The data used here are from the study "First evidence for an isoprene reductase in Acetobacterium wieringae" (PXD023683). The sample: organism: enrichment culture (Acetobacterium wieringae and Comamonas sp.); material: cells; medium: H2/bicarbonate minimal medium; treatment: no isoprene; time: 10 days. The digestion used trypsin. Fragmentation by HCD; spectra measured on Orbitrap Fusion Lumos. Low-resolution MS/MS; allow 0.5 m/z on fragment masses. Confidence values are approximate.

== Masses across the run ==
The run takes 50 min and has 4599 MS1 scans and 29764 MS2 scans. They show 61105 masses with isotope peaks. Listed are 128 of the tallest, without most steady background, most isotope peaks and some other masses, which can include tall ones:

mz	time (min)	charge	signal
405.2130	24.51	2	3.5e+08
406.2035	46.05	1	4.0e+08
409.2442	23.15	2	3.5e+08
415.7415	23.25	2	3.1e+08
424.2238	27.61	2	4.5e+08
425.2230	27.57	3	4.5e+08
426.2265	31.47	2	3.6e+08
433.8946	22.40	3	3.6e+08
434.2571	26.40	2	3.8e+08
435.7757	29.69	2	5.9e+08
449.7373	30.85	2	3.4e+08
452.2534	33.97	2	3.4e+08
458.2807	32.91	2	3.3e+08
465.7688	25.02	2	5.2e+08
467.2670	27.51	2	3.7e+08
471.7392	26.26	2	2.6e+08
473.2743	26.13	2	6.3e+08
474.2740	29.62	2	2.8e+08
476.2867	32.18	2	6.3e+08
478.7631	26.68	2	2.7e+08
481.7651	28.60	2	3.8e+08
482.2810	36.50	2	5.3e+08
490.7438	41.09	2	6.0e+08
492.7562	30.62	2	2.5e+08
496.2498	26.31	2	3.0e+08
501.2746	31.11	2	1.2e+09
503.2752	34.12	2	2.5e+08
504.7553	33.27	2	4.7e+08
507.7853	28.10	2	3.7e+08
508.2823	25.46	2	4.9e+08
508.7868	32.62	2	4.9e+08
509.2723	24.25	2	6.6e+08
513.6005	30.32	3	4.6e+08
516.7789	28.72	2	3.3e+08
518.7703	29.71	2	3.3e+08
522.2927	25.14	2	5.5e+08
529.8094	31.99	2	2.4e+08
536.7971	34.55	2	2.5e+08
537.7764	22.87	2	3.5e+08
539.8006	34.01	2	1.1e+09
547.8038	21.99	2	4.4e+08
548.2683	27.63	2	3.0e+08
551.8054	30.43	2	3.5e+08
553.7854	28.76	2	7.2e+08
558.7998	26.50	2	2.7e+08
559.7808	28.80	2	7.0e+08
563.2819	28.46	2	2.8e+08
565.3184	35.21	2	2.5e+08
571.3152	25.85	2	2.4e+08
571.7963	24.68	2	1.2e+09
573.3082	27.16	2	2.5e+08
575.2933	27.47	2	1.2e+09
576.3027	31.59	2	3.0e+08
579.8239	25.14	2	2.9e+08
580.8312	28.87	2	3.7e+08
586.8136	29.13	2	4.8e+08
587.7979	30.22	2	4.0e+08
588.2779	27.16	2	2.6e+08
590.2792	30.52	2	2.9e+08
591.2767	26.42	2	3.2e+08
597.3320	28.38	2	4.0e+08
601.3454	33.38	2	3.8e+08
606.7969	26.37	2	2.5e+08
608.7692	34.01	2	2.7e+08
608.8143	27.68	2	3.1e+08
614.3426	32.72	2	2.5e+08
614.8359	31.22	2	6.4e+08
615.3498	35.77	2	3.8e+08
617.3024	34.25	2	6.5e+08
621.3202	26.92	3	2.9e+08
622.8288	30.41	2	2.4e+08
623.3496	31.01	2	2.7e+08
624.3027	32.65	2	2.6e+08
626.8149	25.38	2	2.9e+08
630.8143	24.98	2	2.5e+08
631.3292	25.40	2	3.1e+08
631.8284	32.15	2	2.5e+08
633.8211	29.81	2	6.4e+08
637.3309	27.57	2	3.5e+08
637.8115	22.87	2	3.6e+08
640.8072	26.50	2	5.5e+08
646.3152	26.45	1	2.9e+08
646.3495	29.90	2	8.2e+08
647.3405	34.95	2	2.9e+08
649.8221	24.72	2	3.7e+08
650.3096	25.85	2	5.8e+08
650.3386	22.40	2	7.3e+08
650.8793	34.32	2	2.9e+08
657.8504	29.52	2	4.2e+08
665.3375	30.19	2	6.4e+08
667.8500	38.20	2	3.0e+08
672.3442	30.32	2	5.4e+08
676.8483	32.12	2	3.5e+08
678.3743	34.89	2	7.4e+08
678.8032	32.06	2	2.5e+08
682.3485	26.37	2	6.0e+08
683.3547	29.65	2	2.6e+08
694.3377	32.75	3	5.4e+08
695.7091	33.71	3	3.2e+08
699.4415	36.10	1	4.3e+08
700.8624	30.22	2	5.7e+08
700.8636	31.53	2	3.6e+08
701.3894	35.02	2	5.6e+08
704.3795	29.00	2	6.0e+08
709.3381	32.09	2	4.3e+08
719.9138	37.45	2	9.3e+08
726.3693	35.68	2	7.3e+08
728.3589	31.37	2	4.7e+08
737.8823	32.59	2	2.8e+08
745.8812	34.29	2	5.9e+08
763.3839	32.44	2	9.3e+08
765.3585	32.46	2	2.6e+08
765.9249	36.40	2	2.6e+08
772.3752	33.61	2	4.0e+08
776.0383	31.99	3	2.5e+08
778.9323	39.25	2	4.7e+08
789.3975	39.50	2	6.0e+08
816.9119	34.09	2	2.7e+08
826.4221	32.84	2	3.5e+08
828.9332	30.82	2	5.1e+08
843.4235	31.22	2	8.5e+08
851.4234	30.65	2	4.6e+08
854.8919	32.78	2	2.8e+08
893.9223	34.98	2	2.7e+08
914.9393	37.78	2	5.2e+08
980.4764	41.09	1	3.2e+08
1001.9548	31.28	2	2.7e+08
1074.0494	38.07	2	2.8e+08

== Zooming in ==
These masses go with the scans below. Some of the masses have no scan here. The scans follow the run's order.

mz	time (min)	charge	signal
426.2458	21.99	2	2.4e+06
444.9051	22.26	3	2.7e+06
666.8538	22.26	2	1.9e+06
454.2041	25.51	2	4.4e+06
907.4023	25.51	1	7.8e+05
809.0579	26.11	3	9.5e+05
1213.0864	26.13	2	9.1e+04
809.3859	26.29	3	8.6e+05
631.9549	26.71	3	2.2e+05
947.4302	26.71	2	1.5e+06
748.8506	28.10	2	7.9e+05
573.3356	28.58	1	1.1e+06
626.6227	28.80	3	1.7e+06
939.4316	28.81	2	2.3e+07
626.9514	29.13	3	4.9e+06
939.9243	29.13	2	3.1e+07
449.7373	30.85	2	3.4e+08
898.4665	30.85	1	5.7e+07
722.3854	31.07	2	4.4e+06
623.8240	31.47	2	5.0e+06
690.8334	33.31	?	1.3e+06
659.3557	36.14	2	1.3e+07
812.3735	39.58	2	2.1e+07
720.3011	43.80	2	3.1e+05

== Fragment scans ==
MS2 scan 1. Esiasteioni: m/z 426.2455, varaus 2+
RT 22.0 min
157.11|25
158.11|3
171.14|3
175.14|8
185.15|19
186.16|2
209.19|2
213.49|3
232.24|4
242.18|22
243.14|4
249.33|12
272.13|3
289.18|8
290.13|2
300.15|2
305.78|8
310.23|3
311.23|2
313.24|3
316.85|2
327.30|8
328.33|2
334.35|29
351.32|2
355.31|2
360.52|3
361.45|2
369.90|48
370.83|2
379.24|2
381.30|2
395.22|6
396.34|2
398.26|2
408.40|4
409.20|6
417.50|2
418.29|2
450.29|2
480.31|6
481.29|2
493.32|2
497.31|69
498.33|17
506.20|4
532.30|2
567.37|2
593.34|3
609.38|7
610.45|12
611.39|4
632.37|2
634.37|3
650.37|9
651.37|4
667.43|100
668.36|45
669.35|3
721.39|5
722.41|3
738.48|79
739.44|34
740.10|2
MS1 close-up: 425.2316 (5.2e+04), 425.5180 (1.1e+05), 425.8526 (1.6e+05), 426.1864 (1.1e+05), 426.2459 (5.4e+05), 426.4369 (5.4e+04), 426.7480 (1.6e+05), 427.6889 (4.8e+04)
Leading candidate: IAGIAHNR
P(correct): 0.99
Fragment ions:
157.11|25 <y1-H2O or a2>
158.11|3 <n/a>
171.14|3 <n/a>
175.14|8 <y1>
185.15|19 <b2>
186.16|2 <n/a>
209.19|2 <n/a>
213.49|3 <n/a>
232.24|4 <n/a>
242.18|22 <b3>
243.14|4 <n/a>
249.33|12 <y4^2>
272.13|3 <y2-NH3>
289.18|8 <y2>
290.13|2 <n/a>
300.15|2 <n/a>
305.78|8 <n/a>
310.23|3 <n/a>
311.23|2 <n/a>
313.24|3 <n/a>
316.85|2 <n/a>
327.30|8 <a4>
328.33|2 <n/a>
334.35|29 <y6^2>
351.32|2 <n/a>
355.31|2 <b4>
360.52|3 <n/a>
361.45|2 <n/a>
369.90|48 <y7^2>
370.83|2 <n/a>
379.24|2 <n/a>
381.30|2 <n/a>
395.22|6 <n/a>
396.34|2 <n/a>
398.26|2 <n/a>
408.40|4 <n/a>
409.20|6 <y3-NH3>
417.50|2 <n/a>
418.29|2 <n/a>
450.29|2 <n/a>
480.31|6 <y4-NH3>
481.29|2 <y4-NH3 13C>
493.32|2 <n/a>
497.31|69 <y4>
498.33|17 <y4 13C>
506.20|4 <n/a>
532.30|2 <n/a>
567.37|2 <n/a>
593.34|3 <y5-NH3>
609.38|7 <n/a>
610.45|12 <y5>
611.39|4 <y5 13C>
632.37|2 <n/a>
634.37|3 <n/a>
650.37|9 <y6-NH3>
651.37|4 <y6-NH3 13C>
667.43|100 <y6>
668.36|45 <y6 13C>
669.35|3 <n/a>
721.39|5 <y7-NH3>
722.41|3 <y7-NH3 13C>
738.48|79 <y7>
739.44|34 <y7 13C>
740.10|2 <n/a>

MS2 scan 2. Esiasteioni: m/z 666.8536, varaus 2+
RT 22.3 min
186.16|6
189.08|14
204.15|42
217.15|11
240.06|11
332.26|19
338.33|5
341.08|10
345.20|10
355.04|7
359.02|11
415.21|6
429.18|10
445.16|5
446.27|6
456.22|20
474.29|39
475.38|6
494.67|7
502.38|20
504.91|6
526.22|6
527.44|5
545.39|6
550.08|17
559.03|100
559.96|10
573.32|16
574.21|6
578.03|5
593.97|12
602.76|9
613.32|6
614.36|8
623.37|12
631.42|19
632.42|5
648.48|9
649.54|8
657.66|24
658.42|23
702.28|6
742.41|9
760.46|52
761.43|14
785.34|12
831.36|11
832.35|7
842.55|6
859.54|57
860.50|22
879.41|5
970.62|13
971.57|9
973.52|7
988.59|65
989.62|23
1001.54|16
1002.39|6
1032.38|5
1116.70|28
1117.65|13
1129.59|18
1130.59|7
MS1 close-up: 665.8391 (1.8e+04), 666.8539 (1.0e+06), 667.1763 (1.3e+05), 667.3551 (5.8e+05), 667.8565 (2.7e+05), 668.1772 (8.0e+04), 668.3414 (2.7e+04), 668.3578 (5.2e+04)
Leading candidate: SEKEVEEGLKGK
P(correct): 0.99
Fragment ions:
186.16|6 <y2-H2O>
189.08|14 <a2>
204.15|42 <y2>
217.15|11 <b2>
240.06|11 <n/a>
332.26|19 <y3>
338.33|5 <n/a>
341.08|10 <n/a>
345.20|10 <b3>
355.04|7 <n/a>
359.02|11 <n/a>
415.21|6 <n/a>
429.18|10 <n/a>
445.16|5 <n/a>
446.27|6 <a4>
456.22|20 <b4-H2O>
474.29|39 <b4>
475.38|6 <b4 13C>
494.67|7 <n/a>
502.38|20 <y5>
504.91|6 <n/a>
526.22|6 <n/a>
527.44|5 <n/a>
545.39|6 <a5>
550.08|17 <n/a>
559.03|100 <y10^2>
559.96|10 <n/a>
573.32|16 <b5>
574.21|6 <b5 13C>
578.03|5 <n/a>
593.97|12 <b11^2>
602.76|9 <n/a>
613.32|6 <y6-H2O>
614.36|8 <y6-NH3 or y11-H2O^2>
623.37|12 <y11^2>
631.42|19 <y6>
632.42|5 <y6 13C>
648.48|9 <n/a>
649.54|8 <n/a>
657.66|24 <n/a>
658.42|23 <n/a>
702.28|6 <b6>
742.41|9 <y7-H2O>
760.46|52 <y7>
761.43|14 <y7 13C>
785.34|12 <n/a>
831.36|11 <b7>
832.35|7 <b7 13C>
842.55|6 <y8-NH3>
859.54|57 <y8>
860.50|22 <y8 13C>
879.41|5 <n/a>
970.62|13 <n/a>
971.57|9 <n/a>
973.52|7 <a9>
988.59|65 <y9>
989.62|23 <y9 13C>
1001.54|16 <b9>
1002.39|6 <b9 13C>
1032.38|5 <n/a>
1116.70|28 <y10>
1117.65|13 <y10 13C>
1129.59|18 <b10>
1130.59|7 <b10 13C>

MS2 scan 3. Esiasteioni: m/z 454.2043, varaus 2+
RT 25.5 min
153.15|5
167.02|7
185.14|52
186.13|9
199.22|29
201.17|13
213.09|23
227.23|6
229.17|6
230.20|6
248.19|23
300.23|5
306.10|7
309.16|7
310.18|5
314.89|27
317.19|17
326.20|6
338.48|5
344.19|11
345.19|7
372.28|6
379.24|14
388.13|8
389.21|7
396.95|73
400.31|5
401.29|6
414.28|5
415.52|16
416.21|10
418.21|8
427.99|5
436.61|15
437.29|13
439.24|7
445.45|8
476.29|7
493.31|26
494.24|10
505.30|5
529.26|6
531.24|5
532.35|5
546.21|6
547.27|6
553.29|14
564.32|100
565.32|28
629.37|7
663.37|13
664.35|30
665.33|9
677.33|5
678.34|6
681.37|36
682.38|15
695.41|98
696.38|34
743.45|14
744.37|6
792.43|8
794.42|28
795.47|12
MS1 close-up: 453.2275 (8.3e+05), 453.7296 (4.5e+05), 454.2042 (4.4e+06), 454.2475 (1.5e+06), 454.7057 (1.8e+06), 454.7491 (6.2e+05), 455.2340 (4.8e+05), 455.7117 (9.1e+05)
Leading candidate: DPMANMTK
P(correct): 0.99
Fragment ions:
153.15|5 <n/a>
167.02|7 <n/a>
185.14|52 <a2>
186.13|9 <n/a>
199.22|29 <n/a>
201.17|13 <n/a>
213.09|23 <b2>
227.23|6 <n/a>
229.17|6 <n/a>
230.20|6 <y2-H2O>
248.19|23 <y2>
300.23|5 <n/a>
306.10|7 <n/a>
309.16|7 <n/a>
310.18|5 <n/a>
314.89|27 <n/a>
317.19|17 <n/a>
326.20|6 <b3-H2O>
338.48|5 <n/a>
344.19|11 <b3>
345.19|7 <n/a>
372.28|6 <n/a>
379.24|14 <y3>
388.13|8 <n/a>
389.21|7 <n/a>
396.95|73 <y7^2>
400.31|5 <n/a>
401.29|6 <n/a>
414.28|5 <n/a>
415.52|16 <n/a>
416.21|10 <n/a>
418.21|8 <n/a>
427.99|5 <n/a>
436.61|15 <n/a>
437.29|13 <n/a>
439.24|7 <n/a>
445.45|8 <n/a>
476.29|7 <y4-NH3>
493.31|26 <y4>
494.24|10 <y4 13C>
505.30|5 <n/a>
529.26|6 <b5>
531.24|5 <n/a>
532.35|5 <n/a>
546.21|6 <y5-H2O>
547.27|6 <n/a>
553.29|14 <n/a>
564.32|100 <y5>
565.32|28 <y5 13C>
629.37|7 <n/a>
663.37|13 <n/a>
664.35|30 <n/a>
665.33|9 <n/a>
677.33|5 <y6-H2O>
678.34|6 <y6-NH3>
681.37|36 <n/a>
682.38|15 <n/a>
695.41|98 <y6>
696.38|34 <y6 13C>
743.45|14 <n/a>
744.37|6 <n/a>
792.43|8 <y7>
794.42|28 <n/a>
795.47|12 <n/a>

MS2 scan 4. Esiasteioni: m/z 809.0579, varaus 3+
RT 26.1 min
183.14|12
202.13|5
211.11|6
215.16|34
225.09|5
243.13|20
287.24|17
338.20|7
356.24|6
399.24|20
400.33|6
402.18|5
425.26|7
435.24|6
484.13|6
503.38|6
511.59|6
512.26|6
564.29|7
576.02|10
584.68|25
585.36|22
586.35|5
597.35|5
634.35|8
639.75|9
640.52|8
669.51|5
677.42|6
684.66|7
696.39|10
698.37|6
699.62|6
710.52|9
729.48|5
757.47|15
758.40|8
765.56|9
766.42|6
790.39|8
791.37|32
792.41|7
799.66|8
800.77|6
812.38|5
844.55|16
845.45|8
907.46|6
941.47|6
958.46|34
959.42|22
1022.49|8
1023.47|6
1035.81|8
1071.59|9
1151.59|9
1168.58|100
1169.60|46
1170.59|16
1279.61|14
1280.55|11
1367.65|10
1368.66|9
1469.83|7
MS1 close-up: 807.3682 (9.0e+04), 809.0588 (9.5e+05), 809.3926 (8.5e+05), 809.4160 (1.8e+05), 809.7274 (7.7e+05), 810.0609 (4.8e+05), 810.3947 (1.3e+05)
Leading candidate: EIISNNGQTTAQPINSGDSVHDK
P(correct): 0.90
Fragment ions:
183.14|12 <n/a>
202.13|5 <n/a>
211.11|6 <n/a>
215.16|34 <a2>
225.09|5 <b2-H2O>
243.13|20 <b2>
287.24|17 <n/a>
338.20|7 <b3-H2O>
356.24|6 <b3>
399.24|20 <y3>
400.33|6 <y3 13C>
402.18|5 <n/a>
425.26|7 <b4-H2O>
435.24|6 <n/a>
484.13|6 <n/a>
503.38|6 <n/a>
511.59|6 <n/a>
512.26|6 <n/a>
564.29|7 <n/a>
576.02|10 <y11-H2O^2>
584.68|25 <y11^2>
585.36|22 <y5>
586.35|5 <y5 13C>
597.35|5 <n/a>
634.35|8 <n/a>
639.75|9 <n/a>
640.52|8 <n/a>
669.51|5 <n/a>
677.42|6 <n/a>
684.66|7 <n/a>
696.39|10 <n/a>
698.37|6 <n/a>
699.62|6 <n/a>
710.52|9 <n/a>
729.48|5 <n/a>
757.47|15 <y7>
758.40|8 <y7 13C>
765.56|9 <n/a>
766.42|6 <n/a>
790.39|8 <n/a>
791.37|32 <b15^2>
792.41|7 <n/a>
799.66|8 <n/a>
800.77|6 <n/a>
812.38|5 <n/a>
844.55|16 <y8>
845.45|8 <y8 13C>
907.46|6 <n/a>
941.47|6 <y9-NH3>
958.46|34 <y9>
959.42|22 <y9 13C>
1022.49|8 <n/a>
1023.47|6 <n/a>
1035.81|8 <y20^2>
1071.59|9 <y10>
1151.59|9 <y11-NH3>
1168.58|100 <y11>
1169.60|46 <y11 13C>
1170.59|16 <n/a>
1279.61|14 <y12-NH3>
1280.55|11 <y12-NH3 13C>
1367.65|10 <y13>
1368.66|9 <y13 13C>
1469.83|7 <n/a>

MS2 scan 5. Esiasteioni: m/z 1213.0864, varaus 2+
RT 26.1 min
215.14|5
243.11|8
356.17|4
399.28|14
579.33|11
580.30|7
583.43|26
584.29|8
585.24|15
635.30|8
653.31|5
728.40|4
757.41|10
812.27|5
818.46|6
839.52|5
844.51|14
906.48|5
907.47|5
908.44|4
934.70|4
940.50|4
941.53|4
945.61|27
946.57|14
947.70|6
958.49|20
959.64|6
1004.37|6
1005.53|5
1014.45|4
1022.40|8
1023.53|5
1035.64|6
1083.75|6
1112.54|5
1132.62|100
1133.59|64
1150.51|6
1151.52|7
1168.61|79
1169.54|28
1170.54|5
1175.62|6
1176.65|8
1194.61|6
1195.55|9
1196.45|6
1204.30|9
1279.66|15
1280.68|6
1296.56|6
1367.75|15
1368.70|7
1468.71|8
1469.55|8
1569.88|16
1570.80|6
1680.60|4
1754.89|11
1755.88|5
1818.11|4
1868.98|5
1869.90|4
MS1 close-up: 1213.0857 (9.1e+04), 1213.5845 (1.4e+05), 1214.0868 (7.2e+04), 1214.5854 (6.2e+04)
The same neutral mass as scan 4, at another charge and at about the same time. Shared peaks include scan 4's y3, y5, y7, y8, y9, y11, y13 and y20^2.
Leading candidate: EIISNNGQTTAQPINSGDSVHDK
P(correct): 0.99
Fragment ions:
215.14|5 <a2>
243.11|8 <b2>
356.17|4 <b3>
399.28|14 <y3>
579.33|11 <n/a>
580.30|7 <n/a>
583.43|26 <n/a>
584.29|8 <n/a>
585.24|15 <y5>
635.30|8 <n/a>
653.31|5 <b6-H2O>
728.40|4 <b7>
757.41|10 <y7>
812.27|5 <n/a>
818.46|6 <n/a>
839.52|5 <b8-NH3>
844.51|14 <y8>
906.48|5 <n/a>
907.47|5 <n/a>
908.44|4 <n/a>
934.70|4 <n/a>
940.50|4 <n/a>
941.53|4 <n/a>
945.61|27 <n/a>
946.57|14 <n/a>
947.70|6 <n/a>
958.49|20 <y9>
959.64|6 <y9 13C>
1004.37|6 <n/a>
1005.53|5 <n/a>
1014.45|4 <n/a>
1022.40|8 <n/a>
1023.53|5 <n/a>
1035.64|6 <y20^2>
1083.75|6 <n/a>
1112.54|5 <b11-NH3>
1132.62|100 <n/a>
1133.59|64 <n/a>
1150.51|6 <y11-H2O>
1151.52|7 <y11-NH3>
1168.61|79 <y11>
1169.54|28 <y11 13C>
1170.54|5 <n/a>
1175.62|6 <n/a>
1176.65|8 <n/a>
1194.61|6 <n/a>
1195.55|9 <n/a>
1196.45|6 <n/a>
1204.30|9 <p-H2O^2>
1279.66|15 <y12-NH3>
1280.68|6 <y12-NH3 13C>
1296.56|6 <y12>
1367.75|15 <y13>
1368.70|7 <y13 13C>
1468.71|8 <y14>
1469.55|8 <y14 13C>
1569.88|16 <y15>
1570.80|6 <y15 13C>
1680.60|4 <n/a>
1754.89|11 <y17>
1755.88|5 <y17 13C>
1818.11|4 <n/a>
1868.98|5 <y18>
1869.90|4 <y18 13C>

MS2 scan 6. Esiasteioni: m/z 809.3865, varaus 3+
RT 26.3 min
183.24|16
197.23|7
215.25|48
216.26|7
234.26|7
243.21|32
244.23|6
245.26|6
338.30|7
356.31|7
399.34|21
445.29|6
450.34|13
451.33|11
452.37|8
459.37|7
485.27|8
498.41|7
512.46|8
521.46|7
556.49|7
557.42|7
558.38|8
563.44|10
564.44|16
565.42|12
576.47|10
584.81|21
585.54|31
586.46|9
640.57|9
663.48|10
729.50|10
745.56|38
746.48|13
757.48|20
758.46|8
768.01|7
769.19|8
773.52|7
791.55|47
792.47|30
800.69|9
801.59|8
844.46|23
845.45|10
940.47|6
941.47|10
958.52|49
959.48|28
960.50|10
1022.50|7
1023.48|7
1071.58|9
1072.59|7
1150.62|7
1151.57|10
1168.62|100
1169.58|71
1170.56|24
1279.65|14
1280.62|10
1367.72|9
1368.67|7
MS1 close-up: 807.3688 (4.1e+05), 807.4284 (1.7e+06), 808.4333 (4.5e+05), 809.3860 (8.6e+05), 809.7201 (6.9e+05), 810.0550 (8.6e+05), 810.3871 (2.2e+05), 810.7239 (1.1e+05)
Against scan 5, the neutral mass is about 0.98 Da heavier. Shared peaks include that scan's b2, b3, y3, y7, y8, y11 and y13.
Leading candidate: EIISNN(+0.98)GQTTAQPINSGDSVHDK
P(correct): 0.65
Not ruled out: EIISN(+0.98)NGQTTAQPINSGDSVHDK (0.25)
Fragment ions (first sequence):
183.24|16 <n/a>
197.23|7 <n/a>
215.25|48 <a2>
216.26|7 <n/a>
234.26|7 <n/a>
243.21|32 <b2>
244.23|6 <n/a>
245.26|6 <y2-NH3>
338.30|7 <b3-H2O>
356.31|7 <b3>
399.34|21 <y3>
445.29|6 <n/a>
450.34|13 <n/a>
451.33|11 <n/a>
452.37|8 <n/a>
459.37|7 <n/a>
485.27|8 <n/a>
498.41|7 <y4>
512.46|8 <n/a>
521.46|7 <n/a>
556.49|7 <n/a>
557.42|7 <n/a>
558.38|8 <n/a>
563.44|10 <n/a>
564.44|16 <n/a>
565.42|12 <n/a>
576.47|10 <n/a>
584.81|21 <y11^2>
585.54|31 <n/a>
586.46|9 <n/a>
640.57|9 <n/a>
663.48|10 <n/a>
729.50|10 <b7>
745.56|38 <n/a>
746.48|13 <n/a>
757.48|20 <y7>
758.46|8 <y7 13C>
768.01|7 <n/a>
769.19|8 <n/a>
773.52|7 <n/a>
791.55|47 <n/a>
792.47|30 <n/a>
800.69|9 <n/a>
801.59|8 <n/a>
844.46|23 <y8>
845.45|10 <y8 13C>
940.47|6 <n/a>
941.47|10 <b9-NH3 or y9-NH3>
958.52|49 <y9 or b9>
959.48|28 <n/a>
960.50|10 <n/a>
1022.50|7 <n/a>
1023.48|7 <n/a>
1071.58|9 <y10>
1072.59|7 <y10 13C>
1150.62|7 <y11-H2O>
1151.57|10 <y11-NH3>
1168.62|100 <y11>
1169.58|71 <y11 13C>
1170.56|24 <n/a>
1279.65|14 <y12-NH3>
1280.62|10 <y12-NH3 13C>
1367.72|9 <y13>
1368.67|7 <y13 13C>

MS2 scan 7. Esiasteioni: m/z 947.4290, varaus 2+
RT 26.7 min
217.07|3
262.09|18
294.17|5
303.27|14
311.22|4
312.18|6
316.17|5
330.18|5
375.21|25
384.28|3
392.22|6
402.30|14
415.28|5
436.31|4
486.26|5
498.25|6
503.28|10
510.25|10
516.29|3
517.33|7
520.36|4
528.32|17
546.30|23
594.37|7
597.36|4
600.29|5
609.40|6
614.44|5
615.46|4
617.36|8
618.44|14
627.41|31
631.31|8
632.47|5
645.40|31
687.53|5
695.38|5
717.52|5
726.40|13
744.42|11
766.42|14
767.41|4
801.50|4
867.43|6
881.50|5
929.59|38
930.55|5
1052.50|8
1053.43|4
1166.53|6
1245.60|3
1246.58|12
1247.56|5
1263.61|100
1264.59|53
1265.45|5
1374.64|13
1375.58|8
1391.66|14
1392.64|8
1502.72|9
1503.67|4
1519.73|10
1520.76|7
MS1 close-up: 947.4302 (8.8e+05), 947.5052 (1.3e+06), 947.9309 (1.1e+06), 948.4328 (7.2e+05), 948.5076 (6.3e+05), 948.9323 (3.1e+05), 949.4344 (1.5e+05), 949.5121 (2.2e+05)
Leading candidate: M(+15.99)NLQQPNGNDATGTFNR
P(correct): 0.99
Fragment ions:
217.07|3 <n/a>
262.09|18 <b2>
294.17|5 <n/a>
303.27|14 <n/a>
311.22|4 <n/a>
312.18|6 <n/a>
316.17|5 <n/a>
330.18|5 <n/a>
375.21|25 <b3>
384.28|3 <n/a>
392.22|6 <n/a>
402.30|14 <n/a>
415.28|5 <n/a>
436.31|4 <y3>
486.26|5 <b4-NH3>
498.25|6 <y9^2>
503.28|10 <b4>
510.25|10 <n/a>
516.29|3 <n/a>
517.33|7 <n/a>
520.36|4 <y4-NH3>
528.32|17 <n/a>
546.30|23 <n/a>
594.37|7 <y5>
597.36|4 <n/a>
600.29|5 <n/a>
609.40|6 <n/a>
614.44|5 <b5-NH3>
615.46|4 <n/a>
617.36|8 <n/a>
618.44|14 <n/a>
627.41|31 <n/a>
631.31|8 <b5>
632.47|5 <n/a>
645.40|31 <n/a>
687.53|5 <n/a>
695.38|5 <y6>
717.52|5 <n/a>
726.40|13 <n/a>
744.42|11 <n/a>
766.42|14 <y7>
767.41|4 <y7 13C>
801.50|4 <n/a>
867.43|6 <n/a>
881.50|5 <n/a>
929.59|38 <n/a>
930.55|5 <n/a>
1052.50|8 <y10>
1053.43|4 <y10 13C>
1166.53|6 <y11>
1245.60|3 <y12-H2O>
1246.58|12 <y12-NH3>
1247.56|5 <y12-NH3 13C>
1263.61|100 <y12>
1264.59|53 <y12 13C>
1265.45|5 <n/a>
1374.64|13 <y13-NH3>
1375.58|8 <y13-NH3 13C>
1391.66|14 <y13>
1392.64|8 <y13 13C>
1502.72|9 <y14-NH3>
1503.67|4 <y14-NH3 13C>
1519.73|10 <y14>
1520.76|7 <y14 13C>

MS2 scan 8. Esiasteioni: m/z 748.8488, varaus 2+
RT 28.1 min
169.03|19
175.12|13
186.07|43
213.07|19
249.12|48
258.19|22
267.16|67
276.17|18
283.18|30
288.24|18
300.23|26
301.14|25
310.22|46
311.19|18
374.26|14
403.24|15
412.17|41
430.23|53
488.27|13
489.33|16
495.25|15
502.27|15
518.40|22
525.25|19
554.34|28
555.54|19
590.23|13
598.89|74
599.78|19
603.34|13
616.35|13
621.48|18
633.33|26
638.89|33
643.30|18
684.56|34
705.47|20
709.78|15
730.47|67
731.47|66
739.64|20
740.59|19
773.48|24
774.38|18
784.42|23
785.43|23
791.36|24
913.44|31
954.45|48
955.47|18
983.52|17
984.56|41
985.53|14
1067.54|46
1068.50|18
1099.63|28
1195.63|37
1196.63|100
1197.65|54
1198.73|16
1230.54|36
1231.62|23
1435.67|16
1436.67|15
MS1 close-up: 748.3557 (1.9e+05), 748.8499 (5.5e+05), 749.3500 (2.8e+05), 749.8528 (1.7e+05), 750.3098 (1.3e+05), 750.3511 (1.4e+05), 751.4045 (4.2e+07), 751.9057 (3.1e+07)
Leading candidate: EHYIYTGDELEK
P(correct): 0.99
Fragment ions:
169.03|19 <n/a>
175.12|13 <n/a>
186.07|43 <n/a>
213.07|19 <n/a>
249.12|48 <b2-H2O>
258.19|22 <y2-H2O>
267.16|67 <b2>
276.17|18 <y2>
283.18|30 <n/a>
288.24|18 <n/a>
300.23|26 <n/a>
301.14|25 <n/a>
310.22|46 <n/a>
311.19|18 <n/a>
374.26|14 <n/a>
403.24|15 <n/a>
412.17|41 <b3-H2O>
430.23|53 <b3>
488.27|13 <n/a>
489.33|16 <n/a>
495.25|15 <n/a>
502.27|15 <n/a>
518.40|22 <y4>
525.25|19 <b4-H2O>
554.34|28 <n/a>
555.54|19 <n/a>
590.23|13 <n/a>
598.89|74 <n/a>
599.78|19 <n/a>
603.34|13 <n/a>
616.35|13 <n/a>
621.48|18 <n/a>
633.33|26 <y5>
638.89|33 <n/a>
643.30|18 <n/a>
684.56|34 <y11^2>
705.47|20 <n/a>
709.78|15 <n/a>
730.47|67 <n/a>
731.47|66 <n/a>
739.64|20 <n/a>
740.59|19 <n/a>
773.48|24 <n/a>
774.38|18 <n/a>
784.42|23 <n/a>
785.43|23 <n/a>
791.36|24 <y7>
913.44|31 <n/a>
954.45|48 <y8>
955.47|18 <y8 13C>
983.52|17 <n/a>
984.56|41 <n/a>
985.53|14 <n/a>
1067.54|46 <y9>
1068.50|18 <y9 13C>
1099.63|28 <n/a>
1195.63|37 <n/a>
1196.63|100 <n/a>
1197.65|54 <n/a>
1198.73|16 <n/a>
1230.54|36 <y10>
1231.62|23 <y10 13C>
1435.67|16 <n/a>
1436.67|15 <n/a>

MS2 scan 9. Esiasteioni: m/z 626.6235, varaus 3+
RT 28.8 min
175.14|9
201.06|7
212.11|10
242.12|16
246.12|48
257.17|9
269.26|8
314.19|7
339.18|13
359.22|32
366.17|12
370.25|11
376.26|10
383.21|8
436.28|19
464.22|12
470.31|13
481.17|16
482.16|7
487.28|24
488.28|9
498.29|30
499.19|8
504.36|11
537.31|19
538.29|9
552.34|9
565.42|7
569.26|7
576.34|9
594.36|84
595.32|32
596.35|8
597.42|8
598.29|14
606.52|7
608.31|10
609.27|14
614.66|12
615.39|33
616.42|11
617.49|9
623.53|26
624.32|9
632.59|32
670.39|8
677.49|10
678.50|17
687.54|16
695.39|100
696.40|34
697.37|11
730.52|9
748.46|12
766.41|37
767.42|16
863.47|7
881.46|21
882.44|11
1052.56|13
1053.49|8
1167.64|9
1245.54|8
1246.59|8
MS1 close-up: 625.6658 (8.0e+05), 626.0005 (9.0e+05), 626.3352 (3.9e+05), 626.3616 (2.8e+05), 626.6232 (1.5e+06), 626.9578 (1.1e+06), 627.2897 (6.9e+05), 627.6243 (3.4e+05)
Compared with scan 7, the neutral mass is about 15.99 Da lighter. The peaks in common include that scan's y3, y5, y6, y7, y9^2 and y10. Shifted by that mass: scan 7's b2 to 246.12, b3 to 359.22, b4 to 487.28, b5 to 615.39.
Leading candidate: MNLQQPNGNDATGTFNR
P(correct): 0.99
Fragment ions:
175.14|9 <y1>
201.06|7 <n/a>
212.11|10 <n/a>
242.12|16 <n/a>
246.12|48 <b2>
257.17|9 <n/a>
269.26|8 <y4^2>
314.19|7 <n/a>
339.18|13 <n/a>
359.22|32 <b3>
366.17|12 <n/a>
370.25|11 <n/a>
376.26|10 <n/a>
383.21|8 <n/a>
436.28|19 <y3>
464.22|12 <n/a>
470.31|13 <b4-NH3>
481.17|16 <n/a>
482.16|7 <n/a>
487.28|24 <b4>
488.28|9 <b4 13C>
498.29|30 <y9^2>
499.19|8 <n/a>
504.36|11 <n/a>
537.31|19 <y4>
538.29|9 <y4 13C>
552.34|9 <n/a>
565.42|7 <n/a>
569.26|7 <n/a>
576.34|9 <y5-H2O>
594.36|84 <y5>
595.32|32 <y5 13C>
596.35|8 <n/a>
597.42|8 <b5-H2O>
598.29|14 <b5-NH3>
606.52|7 <n/a>
608.31|10 <n/a>
609.27|14 <n/a>
614.66|12 <n/a>
615.39|33 <b5>
616.42|11 <b5 13C>
617.49|9 <n/a>
623.53|26 <n/a>
624.32|9 <n/a>
632.59|32 <y12^2>
670.39|8 <n/a>
677.49|10 <n/a>
678.50|17 <n/a>
687.54|16 <y13-H2O^2>
695.39|100 <y6>
696.40|34 <n/a>
697.37|11 <n/a>
730.52|9 <n/a>
748.46|12 <y7-H2O>
766.41|37 <y7>
767.42|16 <y7 13C>
863.47|7 <y8-H2O>
881.46|21 <y8>
882.44|11 <y8 13C>
1052.56|13 <y10>
1053.49|8 <y10 13C>
1167.64|9 <n/a>
1245.54|8 <y12-H2O>
1246.59|8 <n/a>

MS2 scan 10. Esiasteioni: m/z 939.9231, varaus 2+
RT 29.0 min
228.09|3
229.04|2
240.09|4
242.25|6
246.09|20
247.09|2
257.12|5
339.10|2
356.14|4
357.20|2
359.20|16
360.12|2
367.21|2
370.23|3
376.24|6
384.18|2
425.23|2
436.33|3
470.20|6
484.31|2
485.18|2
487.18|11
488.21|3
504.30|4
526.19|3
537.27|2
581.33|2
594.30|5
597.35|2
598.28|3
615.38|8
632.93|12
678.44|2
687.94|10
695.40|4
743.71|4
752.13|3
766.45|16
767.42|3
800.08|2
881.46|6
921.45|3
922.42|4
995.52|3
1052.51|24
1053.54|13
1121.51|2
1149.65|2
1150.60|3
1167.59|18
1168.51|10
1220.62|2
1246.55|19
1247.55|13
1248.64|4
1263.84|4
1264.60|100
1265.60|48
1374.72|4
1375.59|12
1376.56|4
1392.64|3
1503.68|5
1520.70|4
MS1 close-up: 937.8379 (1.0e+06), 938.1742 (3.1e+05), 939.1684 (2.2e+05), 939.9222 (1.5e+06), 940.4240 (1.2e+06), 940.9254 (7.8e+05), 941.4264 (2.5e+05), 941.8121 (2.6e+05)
Against scan 9, the neutral mass is about 0.98 Da heavier. Shared peaks include scan 9's b5, y3, y4, y5, y7, y8, y10 and y12^2.
Leading candidate: MNLQQPN(+0.98)GNDATGTFNR
P(correct): 0.95
Fragment ions:
228.09|3 <b2-H2O>
229.04|2 <n/a>
240.09|4 <n/a>
242.25|6 <n/a>
246.09|20 <b2>
247.09|2 <n/a>
257.12|5 <n/a>
339.10|2 <n/a>
356.14|4 <n/a>
357.20|2 <n/a>
359.20|16 <b3>
360.12|2 <b3 13C>
367.21|2 <n/a>
370.23|3 <n/a>
376.24|6 <n/a>
384.18|2 <n/a>
425.23|2 <n/a>
436.33|3 <y3>
470.20|6 <b4-NH3>
484.31|2 <n/a>
485.18|2 <n/a>
487.18|11 <b4>
488.21|3 <b4 13C>
504.30|4 <n/a>
526.19|3 <n/a>
537.27|2 <y4>
581.33|2 <n/a>
594.30|5 <y5>
597.35|2 <b5-H2O>
598.28|3 <b5-NH3>
615.38|8 <b5>
632.93|12 <y12^2>
678.44|2 <y6-NH3>
687.94|10 <y13-H2O^2>
695.40|4 <n/a>
743.71|4 <n/a>
752.13|3 <n/a>
766.45|16 <y7>
767.42|3 <y7 13C>
800.08|2 <n/a>
881.46|6 <y8>
921.45|3 <n/a>
922.42|4 <n/a>
995.52|3 <y9>
1052.51|24 <y10>
1053.54|13 <y10 13C>
1121.51|2 <n/a>
1149.65|2 <y11-H2O>
1150.60|3 <y11-NH3>
1167.59|18 <y11>
1168.51|10 <y11 13C>
1220.62|2 <n/a>
1246.55|19 <y12-H2O>
1247.55|13 <n/a>
1248.64|4 <n/a>
1263.84|4 <n/a>
1264.60|100 <y12>
1265.60|48 <y12 13C>
1374.72|4 <y13-H2O>
1375.59|12 <y13-NH3>
1376.56|4 <y13-NH3 13C>
1392.64|3 <y13>
1503.68|5 <y14-NH3>
1520.70|4 <y14>

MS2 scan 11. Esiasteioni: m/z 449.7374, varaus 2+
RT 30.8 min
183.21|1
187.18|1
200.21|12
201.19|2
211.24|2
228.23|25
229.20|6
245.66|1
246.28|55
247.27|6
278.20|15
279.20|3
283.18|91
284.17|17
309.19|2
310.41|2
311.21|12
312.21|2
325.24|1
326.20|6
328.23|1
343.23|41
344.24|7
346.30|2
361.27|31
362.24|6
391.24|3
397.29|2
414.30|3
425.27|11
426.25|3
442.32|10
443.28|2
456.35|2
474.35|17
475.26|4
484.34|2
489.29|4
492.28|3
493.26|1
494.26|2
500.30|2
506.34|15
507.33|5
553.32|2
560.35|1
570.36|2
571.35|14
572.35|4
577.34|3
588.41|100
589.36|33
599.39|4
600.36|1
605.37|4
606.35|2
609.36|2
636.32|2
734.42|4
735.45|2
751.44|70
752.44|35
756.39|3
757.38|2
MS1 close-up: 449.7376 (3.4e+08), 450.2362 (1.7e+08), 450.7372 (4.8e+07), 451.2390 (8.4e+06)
Leading candidate: FYNIDVK
P(correct): 0.99
Fragment ions:
183.21|1 <n/a>
187.18|1 <n/a>
200.21|12 <n/a>
201.19|2 <n/a>
211.24|2 <n/a>
228.23|25 <y2-H2O>
229.20|6 <n/a>
245.66|1 <n/a>
246.28|55 <y2>
247.27|6 <n/a>
278.20|15 <n/a>
279.20|3 <n/a>
283.18|91 <a2>
284.17|17 <n/a>
309.19|2 <n/a>
310.41|2 <n/a>
311.21|12 <b2>
312.21|2 <n/a>
325.24|1 <n/a>
326.20|6 <n/a>
328.23|1 <n/a>
343.23|41 <y3-H2O>
344.24|7 <n/a>
346.30|2 <n/a>
361.27|31 <y3>
362.24|6 <y3 13C>
391.24|3 <n/a>
397.29|2 <n/a>
414.30|3 <n/a>
425.27|11 <b3>
426.25|3 <b3 13C>
442.32|10 <n/a>
443.28|2 <n/a>
456.35|2 <n/a>
474.35|17 <y4>
475.26|4 <y4 13C>
484.34|2 <n/a>
489.29|4 <n/a>
492.28|3 <n/a>
493.26|1 <n/a>
494.26|2 <n/a>
500.30|2 <n/a>
506.34|15 <n/a>
507.33|5 <n/a>
553.32|2 <n/a>
560.35|1 <n/a>
570.36|2 <n/a>
571.35|14 <y5-NH3>
572.35|4 <y5-NH3 13C>
577.34|3 <n/a>
588.41|100 <y5>
589.36|33 <y5 13C>
599.39|4 <n/a>
600.36|1 <n/a>
605.37|4 <n/a>
606.35|2 <n/a>
609.36|2 <n/a>
636.32|2 <n/a>
734.42|4 <n/a>
735.45|2 <n/a>
751.44|70 <y6>
752.44|35 <n/a>
756.39|3 <n/a>
757.38|2 <n/a>

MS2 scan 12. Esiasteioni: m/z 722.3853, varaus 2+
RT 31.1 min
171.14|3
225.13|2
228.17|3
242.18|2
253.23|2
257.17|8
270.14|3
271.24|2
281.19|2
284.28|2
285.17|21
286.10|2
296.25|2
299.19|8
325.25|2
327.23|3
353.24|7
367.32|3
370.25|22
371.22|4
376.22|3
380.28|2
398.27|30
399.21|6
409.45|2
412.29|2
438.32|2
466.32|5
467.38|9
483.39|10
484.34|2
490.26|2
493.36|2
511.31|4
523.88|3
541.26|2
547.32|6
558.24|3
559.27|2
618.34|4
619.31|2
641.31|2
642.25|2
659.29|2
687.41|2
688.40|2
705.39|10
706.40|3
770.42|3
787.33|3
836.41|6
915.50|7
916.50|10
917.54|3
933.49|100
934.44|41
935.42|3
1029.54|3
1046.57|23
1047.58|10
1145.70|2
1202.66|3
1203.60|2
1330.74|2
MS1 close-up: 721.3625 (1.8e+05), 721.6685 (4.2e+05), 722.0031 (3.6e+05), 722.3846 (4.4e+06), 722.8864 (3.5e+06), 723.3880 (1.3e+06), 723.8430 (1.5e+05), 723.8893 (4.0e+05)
Leading candidate: IGAGVIPMSAGNTQK
P(correct): 0.99
Fragment ions:
171.14|3 <b2>
225.13|2 <n/a>
228.17|3 <n/a>
242.18|2 <b3>
253.23|2 <n/a>
257.17|8 <y2-H2O>
270.14|3 <n/a>
271.24|2 <n/a>
281.19|2 <b4-H2O>
284.28|2 <n/a>
285.17|21 <n/a>
286.10|2 <n/a>
296.25|2 <n/a>
299.19|8 <b4>
325.25|2 <n/a>
327.23|3 <n/a>
353.24|7 <y7^2>
367.32|3 <n/a>
370.25|22 <a5>
371.22|4 <n/a>
376.22|3 <y3>
380.28|2 <b5-H2O>
398.27|30 <b5>
399.21|6 <b5 13C>
409.45|2 <n/a>
412.29|2 <n/a>
438.32|2 <n/a>
466.32|5 <n/a>
467.38|9 <y9^2>
483.39|10 <a6>
484.34|2 <n/a>
490.26|2 <y4>
493.36|2 <b6-H2O>
511.31|4 <b6>
523.88|3 <y10^2>
541.26|2 <n/a>
547.32|6 <y5>
558.24|3 <n/a>
559.27|2 <n/a>
618.34|4 <y6>
619.31|2 <y6 13C>
641.31|2 <n/a>
642.25|2 <n/a>
659.29|2 <n/a>
687.41|2 <y7-H2O>
688.40|2 <y7-NH3>
705.39|10 <y7>
706.40|3 <y7 13C>
770.42|3 <n/a>
787.33|3 <n/a>
836.41|6 <y8>
915.50|7 <y9-H2O>
916.50|10 <y9-NH3>
917.54|3 <y9-NH3 13C>
933.49|100 <y9>
934.44|41 <y9 13C>
935.42|3 <n/a>
1029.54|3 <y10-NH3>
1046.57|23 <y10>
1047.58|10 <y10 13C>
1145.70|2 <n/a>
1202.66|3 <y12>
1203.60|2 <y12 13C>
1330.74|2 <y14>

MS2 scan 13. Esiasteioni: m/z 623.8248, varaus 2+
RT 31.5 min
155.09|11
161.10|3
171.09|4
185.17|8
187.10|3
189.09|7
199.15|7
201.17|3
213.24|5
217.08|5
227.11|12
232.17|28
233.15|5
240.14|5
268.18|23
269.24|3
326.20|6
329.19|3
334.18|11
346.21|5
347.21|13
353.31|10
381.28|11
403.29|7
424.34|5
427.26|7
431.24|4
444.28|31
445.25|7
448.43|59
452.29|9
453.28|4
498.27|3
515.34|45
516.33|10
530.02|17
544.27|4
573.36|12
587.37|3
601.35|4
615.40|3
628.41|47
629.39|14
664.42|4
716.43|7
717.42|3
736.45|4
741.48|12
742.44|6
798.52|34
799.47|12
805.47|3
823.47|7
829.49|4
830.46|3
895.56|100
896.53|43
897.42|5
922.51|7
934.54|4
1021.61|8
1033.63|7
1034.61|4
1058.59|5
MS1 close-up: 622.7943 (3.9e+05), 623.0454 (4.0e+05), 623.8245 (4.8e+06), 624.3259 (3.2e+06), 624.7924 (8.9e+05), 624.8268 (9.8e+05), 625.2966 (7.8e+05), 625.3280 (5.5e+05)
Leading candidate: STYPGLIAPN(+0.98)GR
P(correct): 0.90
Fragment ions:
155.09|11 <n/a>
161.10|3 <a2>
171.09|4 <b2-H2O>
185.17|8 <n/a>
187.10|3 <n/a>
189.09|7 <b2>
199.15|7 <n/a>
201.17|3 <n/a>
213.24|5 <n/a>
217.08|5 <n/a>
227.11|12 <n/a>
232.17|28 <y2>
233.15|5 <n/a>
240.14|5 <n/a>
268.18|23 <n/a>
269.24|3 <n/a>
326.20|6 <n/a>
329.19|3 <y3-H2O>
334.18|11 <b3-H2O>
346.21|5 <n/a>
347.21|13 <y3>
353.31|10 <n/a>
381.28|11 <n/a>
403.29|7 <n/a>
424.34|5 <n/a>
427.26|7 <y4-NH3>
431.24|4 <b4-H2O>
444.28|31 <y4>
445.25|7 <y4 13C>
448.43|59 <y9^2>
452.29|9 <n/a>
453.28|4 <n/a>
498.27|3 <y5-NH3>
515.34|45 <y5>
516.33|10 <y5 13C>
530.02|17 <y10^2>
544.27|4 <n/a>
573.36|12 <n/a>
587.37|3 <n/a>
601.35|4 <b6-H2O>
615.40|3 <n/a>
628.41|47 <y6>
629.39|14 <y6 13C>
664.42|4 <n/a>
716.43|7 <n/a>
717.42|3 <n/a>
736.45|4 <n/a>
741.48|12 <y7>
742.44|6 <y7 13C>
798.52|34 <y8>
799.47|12 <y8 13C>
805.47|3 <n/a>
823.47|7 <n/a>
829.49|4 <n/a>
830.46|3 <n/a>
895.56|100 <y9>
896.53|43 <y9 13C>
897.42|5 <n/a>
922.51|7 <n/a>
934.54|4 <n/a>
1021.61|8 <n/a>
1033.63|7 <n/a>
1034.61|4 <n/a>
1058.59|5 <y10>

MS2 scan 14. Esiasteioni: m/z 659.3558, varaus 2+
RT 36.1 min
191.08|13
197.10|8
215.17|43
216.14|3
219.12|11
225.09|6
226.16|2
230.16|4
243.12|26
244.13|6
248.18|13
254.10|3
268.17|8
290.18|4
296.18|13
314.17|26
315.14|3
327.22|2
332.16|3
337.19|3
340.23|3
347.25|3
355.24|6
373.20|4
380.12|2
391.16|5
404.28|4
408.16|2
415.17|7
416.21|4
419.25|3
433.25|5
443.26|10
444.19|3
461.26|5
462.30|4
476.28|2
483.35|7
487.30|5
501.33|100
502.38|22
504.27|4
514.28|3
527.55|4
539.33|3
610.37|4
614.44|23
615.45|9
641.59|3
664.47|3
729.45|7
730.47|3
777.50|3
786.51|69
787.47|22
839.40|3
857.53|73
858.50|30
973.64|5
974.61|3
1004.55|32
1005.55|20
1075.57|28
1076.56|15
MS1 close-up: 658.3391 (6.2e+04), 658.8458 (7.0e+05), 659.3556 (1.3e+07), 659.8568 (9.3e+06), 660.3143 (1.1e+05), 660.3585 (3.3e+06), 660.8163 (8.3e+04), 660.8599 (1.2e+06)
Leading candidate: ELAFAGDIPGVTK
P(correct): 0.99
Fragment ions:
191.08|13 <n/a>
197.10|8 <n/a>
215.17|43 <a2>
216.14|3 <n/a>
219.12|11 <n/a>
225.09|6 <b2-H2O>
226.16|2 <n/a>
230.16|4 <y2-H2O>
243.12|26 <b2>
244.13|6 <n/a>
248.18|13 <y2>
254.10|3 <n/a>
268.17|8 <n/a>
290.18|4 <n/a>
296.18|13 <b3-H2O>
314.17|26 <b3>
315.14|3 <n/a>
327.22|2 <n/a>
332.16|3 <n/a>
337.19|3 <n/a>
340.23|3 <n/a>
347.25|3 <y3>
355.24|6 <n/a>
373.20|4 <n/a>
380.12|2 <n/a>
391.16|5 <n/a>
404.28|4 <y4>
408.16|2 <n/a>
415.17|7 <n/a>
416.21|4 <n/a>
419.25|3 <n/a>
433.25|5 <a4>
443.26|10 <b4-H2O>
444.19|3 <n/a>
461.26|5 <b4>
462.30|4 <n/a>
476.28|2 <n/a>
483.35|7 <y5-H2O>
487.30|5 <n/a>
501.33|100 <y5>
502.38|22 <y5 13C>
504.27|4 <a5>
514.28|3 <b5-H2O>
527.55|4 <n/a>
539.33|3 <n/a>
610.37|4 <n/a>
614.44|23 <y6>
615.45|9 <y6 13C>
641.59|3 <n/a>
664.47|3 <n/a>
729.45|7 <y7>
730.47|3 <y7 13C>
777.50|3 <n/a>
786.51|69 <y8>
787.47|22 <y8 13C>
839.40|3 <y9-H2O>
857.53|73 <y9>
858.50|30 <y9 13C>
973.64|5 <n/a>
974.61|3 <n/a>
1004.55|32 <y10>
1005.55|20 <y10 13C>
1075.57|28 <y11>
1076.56|15 <y11 13C>

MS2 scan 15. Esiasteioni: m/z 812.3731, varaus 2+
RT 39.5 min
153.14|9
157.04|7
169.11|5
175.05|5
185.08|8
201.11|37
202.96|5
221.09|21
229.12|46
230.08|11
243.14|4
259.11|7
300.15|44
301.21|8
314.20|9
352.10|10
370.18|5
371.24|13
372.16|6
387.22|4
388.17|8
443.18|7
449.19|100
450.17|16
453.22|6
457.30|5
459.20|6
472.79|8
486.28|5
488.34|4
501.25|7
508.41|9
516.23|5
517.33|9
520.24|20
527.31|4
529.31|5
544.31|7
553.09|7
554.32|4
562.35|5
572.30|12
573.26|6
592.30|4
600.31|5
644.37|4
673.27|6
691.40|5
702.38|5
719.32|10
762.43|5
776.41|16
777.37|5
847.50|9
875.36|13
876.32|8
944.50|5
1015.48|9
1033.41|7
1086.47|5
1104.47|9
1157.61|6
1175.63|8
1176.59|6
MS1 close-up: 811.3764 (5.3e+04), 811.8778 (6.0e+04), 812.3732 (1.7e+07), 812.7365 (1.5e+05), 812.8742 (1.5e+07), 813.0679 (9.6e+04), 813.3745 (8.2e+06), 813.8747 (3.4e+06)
Leading candidate: ALEEEFGVSAAAPMAM
P(correct): 0.99
Fragment ions:
153.14|9 <n/a>
157.04|7 <a2>
169.11|5 <n/a>
175.05|5 <n/a>
185.08|8 <b2>
201.11|37 <n/a>
202.96|5 <n/a>
221.09|21 <y2>
229.12|46 <n/a>
230.08|11 <n/a>
243.14|4 <n/a>
259.11|7 <n/a>
300.15|44 <n/a>
301.21|8 <n/a>
314.20|9 <b3>
352.10|10 <y3>
370.18|5 <n/a>
371.24|13 <n/a>
372.16|6 <n/a>
387.22|4 <n/a>
388.17|8 <n/a>
443.18|7 <b4>
449.19|100 <y4>
450.17|16 <y4 13C>
453.22|6 <n/a>
457.30|5 <n/a>
459.20|6 <n/a>
472.79|8 <n/a>
486.28|5 <n/a>
488.34|4 <n/a>
501.25|7 <n/a>
508.41|9 <n/a>
516.23|5 <n/a>
517.33|9 <n/a>
520.24|20 <y5>
527.31|4 <n/a>
529.31|5 <n/a>
544.31|7 <a5>
553.09|7 <n/a>
554.32|4 <n/a>
562.35|5 <n/a>
572.30|12 <b5>
573.26|6 <n/a>
592.30|4 <n/a>
600.31|5 <n/a>
644.37|4 <y7-H2O>
673.27|6 <n/a>
691.40|5 <a6>
702.38|5 <n/a>
719.32|10 <b6>
762.43|5 <n/a>
776.41|16 <b7>
777.37|5 <b7 13C>
847.50|9 <n/a>
875.36|13 <b8>
876.32|8 <b8 13C>
944.50|5 <b9-H2O>
1015.48|9 <b10-H2O>
1033.41|7 <b10>
1086.47|5 <b11-H2O>
1104.47|9 <b11>
1157.61|6 <b12-H2O>
1175.63|8 <b12>
1176.59|6 <b12 13C>

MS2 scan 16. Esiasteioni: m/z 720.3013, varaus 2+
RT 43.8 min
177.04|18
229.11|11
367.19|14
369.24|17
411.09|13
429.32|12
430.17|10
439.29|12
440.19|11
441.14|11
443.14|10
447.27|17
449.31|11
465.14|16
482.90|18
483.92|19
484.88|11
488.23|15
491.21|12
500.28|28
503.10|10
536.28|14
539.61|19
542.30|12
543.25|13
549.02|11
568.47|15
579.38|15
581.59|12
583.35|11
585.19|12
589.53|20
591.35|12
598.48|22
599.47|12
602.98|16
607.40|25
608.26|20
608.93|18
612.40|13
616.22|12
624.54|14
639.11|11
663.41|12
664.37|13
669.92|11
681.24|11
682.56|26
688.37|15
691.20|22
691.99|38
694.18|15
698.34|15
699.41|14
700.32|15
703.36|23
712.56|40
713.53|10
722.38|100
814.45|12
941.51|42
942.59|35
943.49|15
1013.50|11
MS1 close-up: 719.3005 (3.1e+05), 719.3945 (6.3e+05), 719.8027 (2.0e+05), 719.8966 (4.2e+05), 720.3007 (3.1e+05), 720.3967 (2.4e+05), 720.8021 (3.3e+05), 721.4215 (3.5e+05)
Leading candidate: not identified

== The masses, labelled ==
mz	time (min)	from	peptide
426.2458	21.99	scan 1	IAGIAHNR
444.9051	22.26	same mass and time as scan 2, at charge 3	SEKEVEEGLKGK
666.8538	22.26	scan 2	SEKEVEEGLKGK
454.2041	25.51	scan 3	DPMANMTK
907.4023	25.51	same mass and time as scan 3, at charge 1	DPMANMTK
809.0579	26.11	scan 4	EIISNNGQTTAQPINSGDSVHDK
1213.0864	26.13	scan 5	EIISNNGQTTAQPINSGDSVHDK
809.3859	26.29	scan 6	EIISNN(+0.98)GQTTAQPINSGDSVHDK (site uncertain)
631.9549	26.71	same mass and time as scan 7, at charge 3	M(+15.99)NLQQPNGNDATGTFNR
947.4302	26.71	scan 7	M(+15.99)NLQQPNGNDATGTFNR
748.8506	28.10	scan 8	EHYIYTGDELEK
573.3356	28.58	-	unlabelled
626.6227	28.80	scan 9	MNLQQPNGNDATGTFNR
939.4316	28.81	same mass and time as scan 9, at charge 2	MNLQQPNGNDATGTFNR
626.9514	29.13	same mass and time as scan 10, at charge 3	MNLQQPN(+0.98)GNDATGTFNR
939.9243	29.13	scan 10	MNLQQPN(+0.98)GNDATGTFNR
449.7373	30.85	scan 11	FYNIDVK
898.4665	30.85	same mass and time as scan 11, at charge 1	FYNIDVK
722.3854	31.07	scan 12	IGAGVIPMSAGNTQK
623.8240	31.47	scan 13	STYPGLIAPN(+0.98)GR
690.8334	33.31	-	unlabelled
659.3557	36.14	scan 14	ELAFAGDIPGVTK
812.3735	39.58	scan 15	ALEEEFGVSAAAPMAM
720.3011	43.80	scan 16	unlabelled